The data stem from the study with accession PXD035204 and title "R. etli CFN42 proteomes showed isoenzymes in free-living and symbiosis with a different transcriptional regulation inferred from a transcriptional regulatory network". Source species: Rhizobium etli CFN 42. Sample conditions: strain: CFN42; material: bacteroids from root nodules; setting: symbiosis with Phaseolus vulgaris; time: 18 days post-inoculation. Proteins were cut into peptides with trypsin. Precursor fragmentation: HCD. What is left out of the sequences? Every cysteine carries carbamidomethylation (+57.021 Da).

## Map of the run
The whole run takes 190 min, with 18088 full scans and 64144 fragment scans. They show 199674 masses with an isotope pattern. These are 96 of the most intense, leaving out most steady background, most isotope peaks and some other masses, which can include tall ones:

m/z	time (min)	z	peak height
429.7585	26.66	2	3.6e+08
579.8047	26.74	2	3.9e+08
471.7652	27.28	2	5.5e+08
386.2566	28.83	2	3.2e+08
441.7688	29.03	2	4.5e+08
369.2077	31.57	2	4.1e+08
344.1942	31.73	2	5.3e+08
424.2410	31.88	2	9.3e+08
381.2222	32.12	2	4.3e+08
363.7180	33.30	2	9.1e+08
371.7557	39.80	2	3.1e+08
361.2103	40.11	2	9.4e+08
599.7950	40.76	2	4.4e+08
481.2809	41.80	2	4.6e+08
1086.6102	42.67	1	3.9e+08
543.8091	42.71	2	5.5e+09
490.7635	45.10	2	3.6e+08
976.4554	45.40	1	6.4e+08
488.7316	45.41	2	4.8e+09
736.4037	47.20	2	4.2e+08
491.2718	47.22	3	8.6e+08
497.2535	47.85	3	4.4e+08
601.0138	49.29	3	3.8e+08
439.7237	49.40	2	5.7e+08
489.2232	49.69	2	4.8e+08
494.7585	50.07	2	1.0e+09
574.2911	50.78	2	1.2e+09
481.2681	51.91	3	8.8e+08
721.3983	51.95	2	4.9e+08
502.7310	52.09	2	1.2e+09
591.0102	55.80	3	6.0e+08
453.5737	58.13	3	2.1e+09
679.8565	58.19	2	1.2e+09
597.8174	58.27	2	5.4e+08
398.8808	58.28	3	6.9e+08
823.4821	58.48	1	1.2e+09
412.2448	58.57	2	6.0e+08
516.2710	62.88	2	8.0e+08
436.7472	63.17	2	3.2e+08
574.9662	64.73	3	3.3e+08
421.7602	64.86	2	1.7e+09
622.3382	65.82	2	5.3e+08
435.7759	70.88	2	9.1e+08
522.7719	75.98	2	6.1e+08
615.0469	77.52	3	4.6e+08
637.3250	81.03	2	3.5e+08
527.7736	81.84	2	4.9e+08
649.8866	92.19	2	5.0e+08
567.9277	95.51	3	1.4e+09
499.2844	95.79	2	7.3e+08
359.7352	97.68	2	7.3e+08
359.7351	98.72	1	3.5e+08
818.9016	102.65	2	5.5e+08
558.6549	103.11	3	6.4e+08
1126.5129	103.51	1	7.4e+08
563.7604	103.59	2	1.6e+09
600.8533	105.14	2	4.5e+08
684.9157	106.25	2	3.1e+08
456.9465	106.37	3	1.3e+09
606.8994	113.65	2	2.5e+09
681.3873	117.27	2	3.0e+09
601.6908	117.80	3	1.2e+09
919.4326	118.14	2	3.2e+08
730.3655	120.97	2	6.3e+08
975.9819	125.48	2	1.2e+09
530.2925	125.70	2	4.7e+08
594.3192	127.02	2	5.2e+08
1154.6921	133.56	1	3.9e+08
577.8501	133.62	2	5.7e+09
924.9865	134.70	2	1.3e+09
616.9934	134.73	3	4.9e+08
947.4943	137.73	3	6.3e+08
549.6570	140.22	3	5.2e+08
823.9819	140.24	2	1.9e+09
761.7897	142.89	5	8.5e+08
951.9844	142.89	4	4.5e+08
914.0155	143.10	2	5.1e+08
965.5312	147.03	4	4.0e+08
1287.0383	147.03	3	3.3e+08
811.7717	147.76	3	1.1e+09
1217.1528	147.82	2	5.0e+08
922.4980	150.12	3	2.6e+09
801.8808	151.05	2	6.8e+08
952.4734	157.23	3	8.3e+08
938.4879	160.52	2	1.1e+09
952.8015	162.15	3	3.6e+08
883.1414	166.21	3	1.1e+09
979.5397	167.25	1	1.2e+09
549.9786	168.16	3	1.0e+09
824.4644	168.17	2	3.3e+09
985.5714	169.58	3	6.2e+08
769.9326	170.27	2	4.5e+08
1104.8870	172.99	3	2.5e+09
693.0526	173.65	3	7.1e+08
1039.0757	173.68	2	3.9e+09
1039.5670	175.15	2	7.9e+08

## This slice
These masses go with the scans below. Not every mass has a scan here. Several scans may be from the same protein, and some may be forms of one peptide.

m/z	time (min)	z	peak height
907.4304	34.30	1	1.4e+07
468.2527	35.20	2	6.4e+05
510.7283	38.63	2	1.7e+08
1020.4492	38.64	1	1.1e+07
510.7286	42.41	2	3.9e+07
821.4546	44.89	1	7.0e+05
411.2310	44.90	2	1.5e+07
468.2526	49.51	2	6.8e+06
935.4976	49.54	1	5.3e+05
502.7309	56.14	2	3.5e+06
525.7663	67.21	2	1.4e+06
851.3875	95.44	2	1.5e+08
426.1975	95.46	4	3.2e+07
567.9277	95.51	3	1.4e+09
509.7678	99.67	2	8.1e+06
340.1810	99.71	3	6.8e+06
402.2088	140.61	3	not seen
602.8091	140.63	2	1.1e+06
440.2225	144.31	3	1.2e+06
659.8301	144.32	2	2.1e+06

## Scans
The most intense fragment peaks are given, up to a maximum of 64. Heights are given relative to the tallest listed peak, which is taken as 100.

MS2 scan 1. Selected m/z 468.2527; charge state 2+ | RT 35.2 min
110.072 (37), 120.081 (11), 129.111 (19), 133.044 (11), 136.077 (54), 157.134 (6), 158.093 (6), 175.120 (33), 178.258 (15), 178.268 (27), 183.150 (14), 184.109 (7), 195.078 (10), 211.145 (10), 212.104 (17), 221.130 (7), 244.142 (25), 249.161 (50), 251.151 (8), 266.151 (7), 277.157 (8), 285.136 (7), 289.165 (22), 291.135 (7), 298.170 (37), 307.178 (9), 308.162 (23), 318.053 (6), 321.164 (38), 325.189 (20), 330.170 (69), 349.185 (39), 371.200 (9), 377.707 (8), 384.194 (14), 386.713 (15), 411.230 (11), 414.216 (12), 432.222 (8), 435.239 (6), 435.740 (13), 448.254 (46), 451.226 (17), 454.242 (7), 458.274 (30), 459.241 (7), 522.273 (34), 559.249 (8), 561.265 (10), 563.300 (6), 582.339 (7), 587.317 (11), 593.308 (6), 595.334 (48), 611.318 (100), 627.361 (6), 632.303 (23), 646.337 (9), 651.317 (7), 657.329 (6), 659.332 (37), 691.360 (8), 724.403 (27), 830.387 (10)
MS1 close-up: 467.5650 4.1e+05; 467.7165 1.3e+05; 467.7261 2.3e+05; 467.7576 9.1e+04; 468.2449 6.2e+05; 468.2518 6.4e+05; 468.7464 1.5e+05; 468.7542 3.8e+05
Candidates:
* NPLYVSSR: 0.99
Fragment assignments: {"175.120": "y1", "349.185": "y3", "448.254": "y4", "611.318": "y5", "724.403": "y6", "411.230": "y7++", "212.104": "b2", "325.189": "b3", "587.317": "b5", "158.093": "y1-NH3", "244.142": "y2-H2O", "593.308": "y5-H2O", "195.078": "b2-NH3", "307.178": "b3-H2O", "308.162": "b3-NH3", "657.329": "b6-NH3", "184.109": "a2", "136.077": "immonium Y"}

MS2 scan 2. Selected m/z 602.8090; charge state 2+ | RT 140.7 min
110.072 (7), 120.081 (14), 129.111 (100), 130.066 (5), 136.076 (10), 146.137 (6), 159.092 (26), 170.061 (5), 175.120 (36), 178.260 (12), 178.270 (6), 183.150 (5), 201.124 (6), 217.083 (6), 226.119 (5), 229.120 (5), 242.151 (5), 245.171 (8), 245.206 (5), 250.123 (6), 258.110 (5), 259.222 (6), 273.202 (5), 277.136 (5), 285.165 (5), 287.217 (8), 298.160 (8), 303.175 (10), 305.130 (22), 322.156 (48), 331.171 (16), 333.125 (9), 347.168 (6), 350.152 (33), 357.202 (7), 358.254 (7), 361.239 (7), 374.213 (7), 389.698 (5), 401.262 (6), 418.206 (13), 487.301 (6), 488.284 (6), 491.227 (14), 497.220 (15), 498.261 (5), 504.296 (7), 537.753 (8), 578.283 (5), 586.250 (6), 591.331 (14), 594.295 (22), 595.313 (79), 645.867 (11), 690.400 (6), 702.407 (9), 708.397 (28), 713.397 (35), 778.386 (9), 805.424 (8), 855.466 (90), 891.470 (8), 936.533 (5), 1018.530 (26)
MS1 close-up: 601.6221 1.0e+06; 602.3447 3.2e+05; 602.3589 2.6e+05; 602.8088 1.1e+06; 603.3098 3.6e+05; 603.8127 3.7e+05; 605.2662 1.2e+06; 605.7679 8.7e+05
Candidates:
* WYFLPWHR: 0.99
Fragment assignments: {"175.120": "y1", "498.261": "y3", "595.313": "y4", "298.160": "y4++", "708.397": "y5", "855.466": "y6", "1018.530": "y7", "350.152": "b2", "497.220": "b3", "578.283": "y4-NH3", "322.156": "a2", "594.295": "parent-NH3++", "110.072": "immonium H", "120.081": "immonium F", "136.076": "immonium Y", "159.092": "immonium W"}

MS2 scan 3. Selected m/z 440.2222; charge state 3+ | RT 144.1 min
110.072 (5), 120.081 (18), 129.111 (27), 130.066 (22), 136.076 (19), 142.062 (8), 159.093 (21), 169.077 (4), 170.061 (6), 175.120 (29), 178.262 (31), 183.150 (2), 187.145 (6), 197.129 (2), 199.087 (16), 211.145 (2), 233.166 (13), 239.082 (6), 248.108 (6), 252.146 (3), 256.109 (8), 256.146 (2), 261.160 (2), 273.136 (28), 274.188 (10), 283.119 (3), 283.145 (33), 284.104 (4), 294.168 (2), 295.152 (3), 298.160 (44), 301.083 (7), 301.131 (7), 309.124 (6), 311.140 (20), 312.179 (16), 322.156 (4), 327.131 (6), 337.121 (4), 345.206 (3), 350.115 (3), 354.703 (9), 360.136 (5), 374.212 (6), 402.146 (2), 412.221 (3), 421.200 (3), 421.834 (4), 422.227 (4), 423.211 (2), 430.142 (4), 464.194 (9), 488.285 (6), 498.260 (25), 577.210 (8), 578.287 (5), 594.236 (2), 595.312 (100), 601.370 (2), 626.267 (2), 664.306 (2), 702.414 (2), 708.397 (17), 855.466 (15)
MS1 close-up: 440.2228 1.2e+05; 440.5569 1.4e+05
Against scan 2, this peptide measures about 114.04 Da heavier. The peaks in common include scan 2's y1, y3, y4, y4++, y5 and y6. Shifted by that mass: that scan's b2 to 464.194 (b3 here).
Candidates:
* NWYFLPWHR: 0.99
Fragment assignments: {"175.120": "y1", "312.179": "y2", "498.260": "y3", "595.312": "y4", "298.160": "y4++", "708.397": "y5", "354.703": "y5++", "855.466": "y6", "301.131": "b2", "464.194": "b3", "294.168": "y2-H2O", "295.152": "y2-NH3", "578.287": "y4-NH3", "283.119": "b2-H2O", "284.104": "b2-NH3", "594.236": "b4-NH3", "273.136": "a2", "183.150": "LP-CO internal", "211.145": "LP internal", "233.166": "FL-CO internal", "261.160": "FL internal", "283.145": "YF-CO internal", "311.140": "YF internal", "421.200": "PWH internal", "110.072": "immonium H", "120.081": "immonium F", "136.076": "immonium Y", "159.093": "immonium W"}

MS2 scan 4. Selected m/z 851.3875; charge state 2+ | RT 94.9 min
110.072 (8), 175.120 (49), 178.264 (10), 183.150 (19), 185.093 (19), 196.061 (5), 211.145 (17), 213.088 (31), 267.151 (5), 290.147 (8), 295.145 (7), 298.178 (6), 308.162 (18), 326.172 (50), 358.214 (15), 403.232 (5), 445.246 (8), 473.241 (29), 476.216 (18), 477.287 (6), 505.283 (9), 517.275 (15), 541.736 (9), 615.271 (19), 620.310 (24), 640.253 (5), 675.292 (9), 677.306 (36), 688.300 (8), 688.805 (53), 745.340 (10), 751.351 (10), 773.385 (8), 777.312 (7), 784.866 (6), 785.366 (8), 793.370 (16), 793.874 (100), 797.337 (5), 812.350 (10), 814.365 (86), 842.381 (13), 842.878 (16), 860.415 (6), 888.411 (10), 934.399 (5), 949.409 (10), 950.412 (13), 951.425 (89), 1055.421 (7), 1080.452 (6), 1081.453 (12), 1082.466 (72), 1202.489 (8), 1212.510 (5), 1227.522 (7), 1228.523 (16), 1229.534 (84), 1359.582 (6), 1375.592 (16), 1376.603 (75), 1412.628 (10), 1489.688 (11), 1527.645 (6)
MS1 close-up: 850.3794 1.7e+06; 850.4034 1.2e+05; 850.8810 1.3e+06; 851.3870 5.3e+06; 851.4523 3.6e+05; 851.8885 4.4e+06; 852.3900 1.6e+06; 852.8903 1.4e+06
Candidates:
* DPIFFMHHCNIDR: 0.99
Fragment assignments: {"175.120": "y1", "290.147": "y2", "403.232": "y3", "517.275": "y4", "677.306": "y5", "814.365": "y6", "951.425": "y7", "476.216": "y7++", "1082.466": "y8", "541.736": "y8++", "1229.534": "y9", "615.271": "y9++", "1376.603": "y10", "688.805": "y10++", "1489.688": "y11", "793.874": "y12++", "213.088": "b2", "326.172": "b3", "473.241": "b4", "620.310": "b5", "751.351": "b6", "888.411": "b7", "1412.628": "b11", "1527.645": "b12", "797.337": "y6-NH3", "934.399": "y7-NH3", "1212.510": "y9-NH3", "1359.582": "y10-NH3", "784.866": "y12-H2O++", "785.366": "y12-NH3++", "308.162": "b3-H2O", "185.093": "a2", "298.178": "a3", "445.246": "a4", "860.415": "a7", "842.381": "parent-H2O++", "842.878": "parent-NH3++", "183.150": "PI-CO internal", "211.145": "PI internal", "267.151": "FF-CO internal", "295.145": "FF internal", "358.214": "PIF internal", "505.283": "PIFF internal", "773.385": "PIFFMH internal", "110.072": "immonium H"}

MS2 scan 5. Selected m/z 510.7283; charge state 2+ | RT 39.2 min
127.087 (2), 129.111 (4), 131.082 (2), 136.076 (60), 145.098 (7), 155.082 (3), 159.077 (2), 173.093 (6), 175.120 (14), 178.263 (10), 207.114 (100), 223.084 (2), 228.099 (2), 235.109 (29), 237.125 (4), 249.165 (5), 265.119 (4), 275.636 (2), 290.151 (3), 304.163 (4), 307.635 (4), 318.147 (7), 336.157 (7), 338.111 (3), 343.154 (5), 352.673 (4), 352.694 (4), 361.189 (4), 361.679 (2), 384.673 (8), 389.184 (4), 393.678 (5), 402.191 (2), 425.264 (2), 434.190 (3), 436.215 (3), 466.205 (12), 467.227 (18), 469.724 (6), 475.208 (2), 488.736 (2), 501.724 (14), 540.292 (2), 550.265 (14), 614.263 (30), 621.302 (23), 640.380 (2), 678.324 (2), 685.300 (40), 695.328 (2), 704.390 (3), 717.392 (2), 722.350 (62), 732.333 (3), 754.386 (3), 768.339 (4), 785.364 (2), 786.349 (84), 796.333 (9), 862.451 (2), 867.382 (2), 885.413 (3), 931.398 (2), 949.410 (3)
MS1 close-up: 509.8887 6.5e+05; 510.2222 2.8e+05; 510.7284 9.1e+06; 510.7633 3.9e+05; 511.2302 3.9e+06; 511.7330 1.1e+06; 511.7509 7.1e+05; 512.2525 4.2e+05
Candidates:
* AYTAM(+15.99)YER: 0.99
Fragment assignments: {"175.120": "y1", "304.163": "y2", "467.227": "y3", "614.263": "y4", "307.635": "y4++", "685.300": "y5", "343.154": "y5++", "786.349": "y6", "393.678": "y6++", "949.410": "y7", "475.208": "y7++", "235.109": "b2", "336.157": "b3", "550.265": "y4-CH4SO", "275.636": "y4-CH4SO++", "621.302": "y5-CH4SO", "722.350": "y6-CH4SO", "768.339": "y6-H2O", "361.679": "y6-CH4SO++", "384.673": "y6-H2O++", "885.413": "y7-CH4SO", "931.398": "y7-H2O", "466.205": "y7-H2O++", "318.147": "b3-H2O", "389.184": "b4-H2O", "207.114": "a2", "501.724": "parent-H2O++", "145.098": "TA-CO internal", "155.082": "TA-H2O internal", "173.093": "TA internal", "237.125": "YT-CO internal", "265.119": "YT internal", "136.076": "immonium Y"}

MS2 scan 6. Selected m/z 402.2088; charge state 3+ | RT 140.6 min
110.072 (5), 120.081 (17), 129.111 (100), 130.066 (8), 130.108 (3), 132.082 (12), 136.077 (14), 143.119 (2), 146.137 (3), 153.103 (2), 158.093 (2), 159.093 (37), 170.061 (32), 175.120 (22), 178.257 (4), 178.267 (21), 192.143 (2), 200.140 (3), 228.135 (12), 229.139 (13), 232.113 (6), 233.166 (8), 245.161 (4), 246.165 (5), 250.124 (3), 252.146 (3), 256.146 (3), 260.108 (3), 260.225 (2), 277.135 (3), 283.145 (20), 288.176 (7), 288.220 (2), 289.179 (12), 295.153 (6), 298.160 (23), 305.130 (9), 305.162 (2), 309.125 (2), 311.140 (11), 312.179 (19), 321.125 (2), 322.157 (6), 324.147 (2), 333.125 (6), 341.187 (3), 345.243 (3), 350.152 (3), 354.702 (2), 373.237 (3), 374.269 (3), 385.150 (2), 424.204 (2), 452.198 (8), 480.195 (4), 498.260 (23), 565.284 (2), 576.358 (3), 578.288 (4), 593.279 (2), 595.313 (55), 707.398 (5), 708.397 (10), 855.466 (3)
The same neutral mass as scan 2, at another charge and at about the same time. The peaks in common include scan 2's b2, y1, y3, y4, y4++, y5 and y6.
Candidates:
* WYFLPWHR: 0.99
Fragment assignments: {"175.120": "y1", "312.179": "y2", "498.260": "y3", "595.313": "y4", "298.160": "y4++", "708.397": "y5", "354.702": "y5++", "855.466": "y6", "350.152": "b2", "158.093": "y1-NH3", "295.153": "y2-NH3", "578.288": "y4-NH3", "322.157": "a2", "283.145": "YF-CO internal", "311.140": "YF internal", "324.147": "WH internal", "110.072": "immonium H", "120.081": "immonium F", "136.077": "immonium Y", "159.093": "immonium W"}

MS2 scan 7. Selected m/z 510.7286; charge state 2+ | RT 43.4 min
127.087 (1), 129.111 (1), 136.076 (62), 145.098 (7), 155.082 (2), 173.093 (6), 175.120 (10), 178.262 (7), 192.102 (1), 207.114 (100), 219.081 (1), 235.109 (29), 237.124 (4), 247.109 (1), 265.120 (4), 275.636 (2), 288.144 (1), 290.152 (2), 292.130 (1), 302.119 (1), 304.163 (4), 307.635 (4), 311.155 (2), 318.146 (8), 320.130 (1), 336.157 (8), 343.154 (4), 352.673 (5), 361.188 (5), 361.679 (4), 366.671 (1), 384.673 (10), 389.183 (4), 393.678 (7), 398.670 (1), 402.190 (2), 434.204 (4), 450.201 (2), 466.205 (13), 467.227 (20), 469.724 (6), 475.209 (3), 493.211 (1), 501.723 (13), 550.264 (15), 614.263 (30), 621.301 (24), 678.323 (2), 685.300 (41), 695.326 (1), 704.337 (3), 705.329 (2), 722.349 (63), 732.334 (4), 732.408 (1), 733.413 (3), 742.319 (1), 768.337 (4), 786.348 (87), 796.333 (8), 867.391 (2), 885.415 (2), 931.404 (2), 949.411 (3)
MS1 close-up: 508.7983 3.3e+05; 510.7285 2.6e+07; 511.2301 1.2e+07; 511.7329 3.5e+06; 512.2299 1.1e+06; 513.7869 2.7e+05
The same precursor as scan 5, but 4 min later. Recurring here: that scan's y4, y4++, y5, y5++, y6, y6++, y7 and y7++.
Candidates:
* AYTAM(+15.99)YER: 0.99
Fragment assignments: {"175.120": "y1", "304.163": "y2", "467.227": "y3", "614.263": "y4", "307.635": "y4++", "685.300": "y5", "343.154": "y5++", "786.348": "y6", "393.678": "y6++", "949.411": "y7", "475.209": "y7++", "235.109": "b2", "336.157": "b3", "450.201": "y3-NH3", "550.264": "y4-CH4SO", "275.636": "y4-CH4SO++", "621.301": "y5-CH4SO", "311.155": "y5-CH4SO++", "722.349": "y6-CH4SO", "768.337": "y6-H2O", "361.679": "y6-CH4SO++", "384.673": "y6-H2O++", "885.415": "y7-CH4SO", "931.404": "y7-H2O", "466.205": "y7-H2O++", "318.146": "b3-H2O", "389.183": "b4-H2O", "207.114": "a2", "501.723": "parent-H2O++", "145.098": "TA-CO internal", "155.082": "TA-H2O internal", "173.093": "TA internal", "219.081": "AM(+15.99) internal", "237.124": "YT-CO internal", "247.109": "YT-H2O internal", "265.120": "YT internal", "302.119": "TAM(+15.99)-H2O internal", "320.130": "TAM(+15.99) internal", "136.076": "immonium Y"}

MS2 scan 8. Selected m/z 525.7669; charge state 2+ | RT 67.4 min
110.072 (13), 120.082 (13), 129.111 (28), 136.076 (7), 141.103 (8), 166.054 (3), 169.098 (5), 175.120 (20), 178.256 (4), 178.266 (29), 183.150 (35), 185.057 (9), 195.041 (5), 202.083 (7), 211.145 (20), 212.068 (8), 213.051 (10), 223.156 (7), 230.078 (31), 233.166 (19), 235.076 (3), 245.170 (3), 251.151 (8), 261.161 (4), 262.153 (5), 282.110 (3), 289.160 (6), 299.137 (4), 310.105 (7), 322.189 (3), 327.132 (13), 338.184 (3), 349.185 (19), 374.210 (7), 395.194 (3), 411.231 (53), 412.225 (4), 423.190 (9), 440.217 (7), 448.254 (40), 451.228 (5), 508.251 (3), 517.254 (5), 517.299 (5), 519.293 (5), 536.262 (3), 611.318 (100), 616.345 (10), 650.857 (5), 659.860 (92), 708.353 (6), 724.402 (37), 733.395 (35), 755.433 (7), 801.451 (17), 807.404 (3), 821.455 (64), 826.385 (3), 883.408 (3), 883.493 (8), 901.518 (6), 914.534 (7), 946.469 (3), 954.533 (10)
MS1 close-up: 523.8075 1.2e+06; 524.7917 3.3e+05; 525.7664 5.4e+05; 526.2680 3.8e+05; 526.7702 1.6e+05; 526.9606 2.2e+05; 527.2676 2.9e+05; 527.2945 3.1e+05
Relative to scan 1, this peptide measures about 115.03 Da heavier. The peaks in common include that scan's y1, y3, y4, y5, y6 and y7++. Moved by the same mass: that scan's b2 to 327.132 (b3 here), b3 to 440.217 (b4 here).
Candidates:
* DNPLYVSSR: 0.99
Fragment assignments: {"175.120": "y1", "262.153": "y2", "349.185": "y3", "448.254": "y4", "611.318": "y5", "724.402": "y6", "821.455": "y7", "411.231": "y7++", "230.078": "b2", "327.132": "b3", "440.217": "b4", "212.068": "b2-H2O", "213.051": "b2-NH3", "310.105": "b3-NH3", "423.190": "b4-NH3", "202.083": "a2", "299.137": "a3", "517.254": "parent-NH3++", "183.150": "PL-CO internal", "211.145": "PL internal", "374.210": "PLY internal", "136.076": "immonium Y"}

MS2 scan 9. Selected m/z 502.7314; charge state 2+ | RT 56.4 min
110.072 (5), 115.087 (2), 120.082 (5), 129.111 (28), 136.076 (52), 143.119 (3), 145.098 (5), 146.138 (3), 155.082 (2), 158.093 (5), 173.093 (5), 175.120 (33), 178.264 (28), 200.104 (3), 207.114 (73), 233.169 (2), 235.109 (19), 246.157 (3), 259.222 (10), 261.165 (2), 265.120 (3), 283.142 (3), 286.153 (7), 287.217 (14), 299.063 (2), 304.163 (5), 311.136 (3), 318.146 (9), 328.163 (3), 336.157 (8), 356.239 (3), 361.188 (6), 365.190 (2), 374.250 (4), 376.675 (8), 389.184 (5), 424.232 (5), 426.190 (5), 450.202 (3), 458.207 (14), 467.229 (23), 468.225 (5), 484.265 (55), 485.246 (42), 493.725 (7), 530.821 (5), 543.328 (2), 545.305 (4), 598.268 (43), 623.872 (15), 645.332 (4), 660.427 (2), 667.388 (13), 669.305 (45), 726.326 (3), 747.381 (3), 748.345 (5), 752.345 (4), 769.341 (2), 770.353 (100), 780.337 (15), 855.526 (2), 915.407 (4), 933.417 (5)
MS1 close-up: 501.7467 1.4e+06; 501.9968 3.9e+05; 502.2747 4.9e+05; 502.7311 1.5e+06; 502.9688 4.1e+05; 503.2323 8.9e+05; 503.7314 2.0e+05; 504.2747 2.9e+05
Against scan 5, the neutral mass is about 15.99 Da lighter. The peaks in common include scan 5's b2, b3, y1, y2 and y3. Shifted by that mass: scan 5's y4 to 598.268, y5 to 669.305, y6 to 770.353, y7 to 933.417.
Candidates:
* AYTAMYER: 0.99
Fragment assignments: {"175.120": "y1", "304.163": "y2", "467.229": "y3", "598.268": "y4", "669.305": "y5", "770.353": "y6", "933.417": "y7", "235.109": "b2", "336.157": "b3", "158.093": "y1-NH3", "286.153": "y2-H2O", "450.202": "y3-NH3", "752.345": "y6-H2O", "376.675": "y6-H2O++", "915.407": "y7-H2O", "458.207": "y7-H2O++", "318.146": "b3-H2O", "389.184": "b4-H2O", "207.114": "a2", "493.725": "parent-H2O++", "145.098": "TA-CO internal", "155.082": "TA-H2O internal", "173.093": "TA internal", "265.120": "YT internal", "136.076": "immonium Y"}

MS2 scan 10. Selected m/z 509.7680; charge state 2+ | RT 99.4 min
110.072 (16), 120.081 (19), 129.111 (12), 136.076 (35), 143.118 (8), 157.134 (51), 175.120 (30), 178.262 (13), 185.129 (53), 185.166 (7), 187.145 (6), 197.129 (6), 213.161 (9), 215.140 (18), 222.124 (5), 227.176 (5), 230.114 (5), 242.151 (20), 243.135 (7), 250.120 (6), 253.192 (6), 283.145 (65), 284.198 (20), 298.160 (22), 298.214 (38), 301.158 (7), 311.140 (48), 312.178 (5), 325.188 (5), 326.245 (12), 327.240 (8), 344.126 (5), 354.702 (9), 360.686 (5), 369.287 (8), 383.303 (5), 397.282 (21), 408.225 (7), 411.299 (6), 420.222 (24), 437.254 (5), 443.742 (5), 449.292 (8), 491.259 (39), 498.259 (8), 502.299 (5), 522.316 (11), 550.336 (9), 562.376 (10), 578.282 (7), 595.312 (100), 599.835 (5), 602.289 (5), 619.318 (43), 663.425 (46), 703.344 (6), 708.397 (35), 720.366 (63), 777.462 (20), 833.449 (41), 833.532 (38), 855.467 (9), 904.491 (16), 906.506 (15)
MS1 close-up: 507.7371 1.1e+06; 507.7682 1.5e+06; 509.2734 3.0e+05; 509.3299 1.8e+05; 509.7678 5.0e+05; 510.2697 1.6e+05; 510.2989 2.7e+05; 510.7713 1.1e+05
Relative to scan 2, the neutral mass is about 186.08 Da lighter. Shared peaks include scan 2's y1, y3, y4, y4++, y5 and y6. Moved by the same mass: that scan's b3 to 311.140 (b2 here).
Candidates:
* YFLPWHR: 0.99
Fragment assignments: {"175.120": "y1", "312.178": "y2", "498.259": "y3", "595.312": "y4", "298.160": "y4++", "708.397": "y5", "354.702": "y5++", "855.467": "y6", "311.140": "b2", "578.282": "y4-NH3", "283.145": "a2", "110.072": "immonium H", "120.081": "immonium F", "136.076": "immonium Y"}

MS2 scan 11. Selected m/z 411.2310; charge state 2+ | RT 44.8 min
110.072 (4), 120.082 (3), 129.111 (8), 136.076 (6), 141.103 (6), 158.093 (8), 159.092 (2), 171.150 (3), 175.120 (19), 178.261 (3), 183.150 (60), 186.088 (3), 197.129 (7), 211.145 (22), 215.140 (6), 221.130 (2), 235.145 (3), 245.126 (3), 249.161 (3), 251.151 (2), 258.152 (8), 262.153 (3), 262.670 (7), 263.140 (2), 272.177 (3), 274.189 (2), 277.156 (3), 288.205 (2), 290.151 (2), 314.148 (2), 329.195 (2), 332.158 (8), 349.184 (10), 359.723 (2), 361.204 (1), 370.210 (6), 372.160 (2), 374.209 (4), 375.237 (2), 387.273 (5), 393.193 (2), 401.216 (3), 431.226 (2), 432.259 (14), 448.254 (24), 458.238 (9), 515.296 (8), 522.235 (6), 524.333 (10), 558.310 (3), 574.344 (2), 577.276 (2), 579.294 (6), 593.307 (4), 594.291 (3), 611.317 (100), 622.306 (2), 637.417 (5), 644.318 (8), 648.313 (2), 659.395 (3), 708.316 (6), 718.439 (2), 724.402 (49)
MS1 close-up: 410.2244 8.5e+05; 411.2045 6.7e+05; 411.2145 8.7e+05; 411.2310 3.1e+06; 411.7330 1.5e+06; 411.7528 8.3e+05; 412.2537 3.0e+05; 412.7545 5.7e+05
Compared with scan 1, the neutral mass is about 114.04 Da lighter. Shared peaks include that scan's y1, y3, y4, y5 and y6. Moved by the same mass: scan 1's b3 to 211.145 (b2 here).
Candidates:
* PLYVSSR: 0.99
Fragment assignments: {"175.120": "y1", "262.153": "y2", "349.184": "y3", "448.254": "y4", "611.317": "y5", "724.402": "y6", "211.145": "b2", "374.209": "b3", "158.093": "y1-NH3", "245.126": "y2-NH3", "332.158": "y3-NH3", "431.226": "y4-NH3", "593.307": "y5-H2O", "594.291": "y5-NH3", "183.150": "a2", "235.145": "YV-CO internal", "249.161": "LY-CO internal", "263.140": "YV internal", "277.156": "LY internal", "136.076": "immonium Y"}

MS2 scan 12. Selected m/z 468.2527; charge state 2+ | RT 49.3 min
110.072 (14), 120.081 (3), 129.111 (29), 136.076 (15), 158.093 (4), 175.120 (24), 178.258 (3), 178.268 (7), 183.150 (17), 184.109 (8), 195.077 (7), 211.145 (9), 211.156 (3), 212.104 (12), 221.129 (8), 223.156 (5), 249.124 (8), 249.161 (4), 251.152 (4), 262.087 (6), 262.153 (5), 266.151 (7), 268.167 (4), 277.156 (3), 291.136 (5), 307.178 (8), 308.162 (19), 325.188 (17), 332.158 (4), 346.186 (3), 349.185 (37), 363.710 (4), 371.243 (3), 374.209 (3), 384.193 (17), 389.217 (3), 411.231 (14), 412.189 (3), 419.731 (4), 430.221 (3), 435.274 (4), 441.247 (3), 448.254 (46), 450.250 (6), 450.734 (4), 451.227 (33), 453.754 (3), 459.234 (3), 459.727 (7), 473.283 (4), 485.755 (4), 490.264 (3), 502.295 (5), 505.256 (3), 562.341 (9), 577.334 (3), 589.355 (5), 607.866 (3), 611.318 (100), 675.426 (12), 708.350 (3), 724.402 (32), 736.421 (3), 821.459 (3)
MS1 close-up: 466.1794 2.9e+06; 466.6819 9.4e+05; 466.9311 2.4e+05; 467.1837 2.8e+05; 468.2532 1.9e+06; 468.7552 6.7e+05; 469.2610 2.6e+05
Same precursor as scan 1, but 14 min later. Shared peaks include that scan's b2, b3, y1, y3, y4, y5, y6 and y7++.
Candidates:
* NPLYVSSR: 0.99
Fragment assignments: {"175.120": "y1", "262.153": "y2", "349.185": "y3", "448.254": "y4", "611.318": "y5", "724.402": "y6", "821.459": "y7", "411.231": "y7++", "212.104": "b2", "325.188": "b3", "158.093": "y1-NH3", "332.158": "y3-NH3", "195.077": "b2-NH3", "307.178": "b3-H2O", "308.162": "b3-NH3", "184.109": "a2", "183.150": "PL-CO internal", "211.145": "PL internal", "249.161": "LY-CO internal", "277.156": "LY internal", "374.209": "PLY internal", "136.076": "immonium Y"}

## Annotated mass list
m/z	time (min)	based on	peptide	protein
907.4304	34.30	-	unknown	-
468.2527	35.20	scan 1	NPLYVSSR	Monophenol monooxygenase protein (Q8KIL0)
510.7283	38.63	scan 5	AYTAM(+15.99)YER	Monophenol monooxygenase protein (Q8KIL0)
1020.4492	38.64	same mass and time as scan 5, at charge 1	AYTAM(+15.99)YER	Monophenol monooxygenase protein (Q8KIL0)
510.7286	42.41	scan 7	AYTAM(+15.99)YER	Monophenol monooxygenase protein (Q8KIL0)
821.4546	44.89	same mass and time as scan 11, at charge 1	PLYVSSR	Monophenol monooxygenase protein (Q8KIL0)
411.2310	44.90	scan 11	PLYVSSR	Monophenol monooxygenase protein (Q8KIL0)
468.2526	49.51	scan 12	NPLYVSSR	Monophenol monooxygenase protein (Q8KIL0)
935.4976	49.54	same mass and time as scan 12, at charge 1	NPLYVSSR	Monophenol monooxygenase protein (Q8KIL0)
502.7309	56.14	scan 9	AYTAMYER	Monophenol monooxygenase protein (Q8KIL0)
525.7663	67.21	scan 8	DNPLYVSSR	Monophenol monooxygenase protein (Q8KIL0)
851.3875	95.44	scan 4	DPIFFMHHCNIDR	Monophenol monooxygenase protein (Q8KIL0)
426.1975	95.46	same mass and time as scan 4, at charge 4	DPIFFMHHCNIDR	Monophenol monooxygenase protein (Q8KIL0)
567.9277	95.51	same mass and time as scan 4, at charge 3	DPIFFMHHCNIDR	Monophenol monooxygenase protein (Q8KIL0)
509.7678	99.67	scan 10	YFLPWHR	Monophenol monooxygenase protein (Q8KIL0)
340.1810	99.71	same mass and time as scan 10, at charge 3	YFLPWHR	Monophenol monooxygenase protein (Q8KIL0)
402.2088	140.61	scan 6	WYFLPWHR	Monophenol monooxygenase protein (Q8KIL0)
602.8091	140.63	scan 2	WYFLPWHR	Monophenol monooxygenase protein (Q8KIL0)
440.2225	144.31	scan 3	NWYFLPWHR	Monophenol monooxygenase protein (Q8KIL0)
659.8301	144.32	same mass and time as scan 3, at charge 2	NWYFLPWHR	Monophenol monooxygenase protein (Q8KIL0)

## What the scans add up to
- Scans 1, 2, 3, 4, 5, 6, 7, 8, 9, 10, 11 and 12: 8 peptides of Monophenol monooxygenase protein (RHE_PD00076, Q8KIL0). These scans cover residues 199-215, 253-261 and 341-353 of its 609 residues.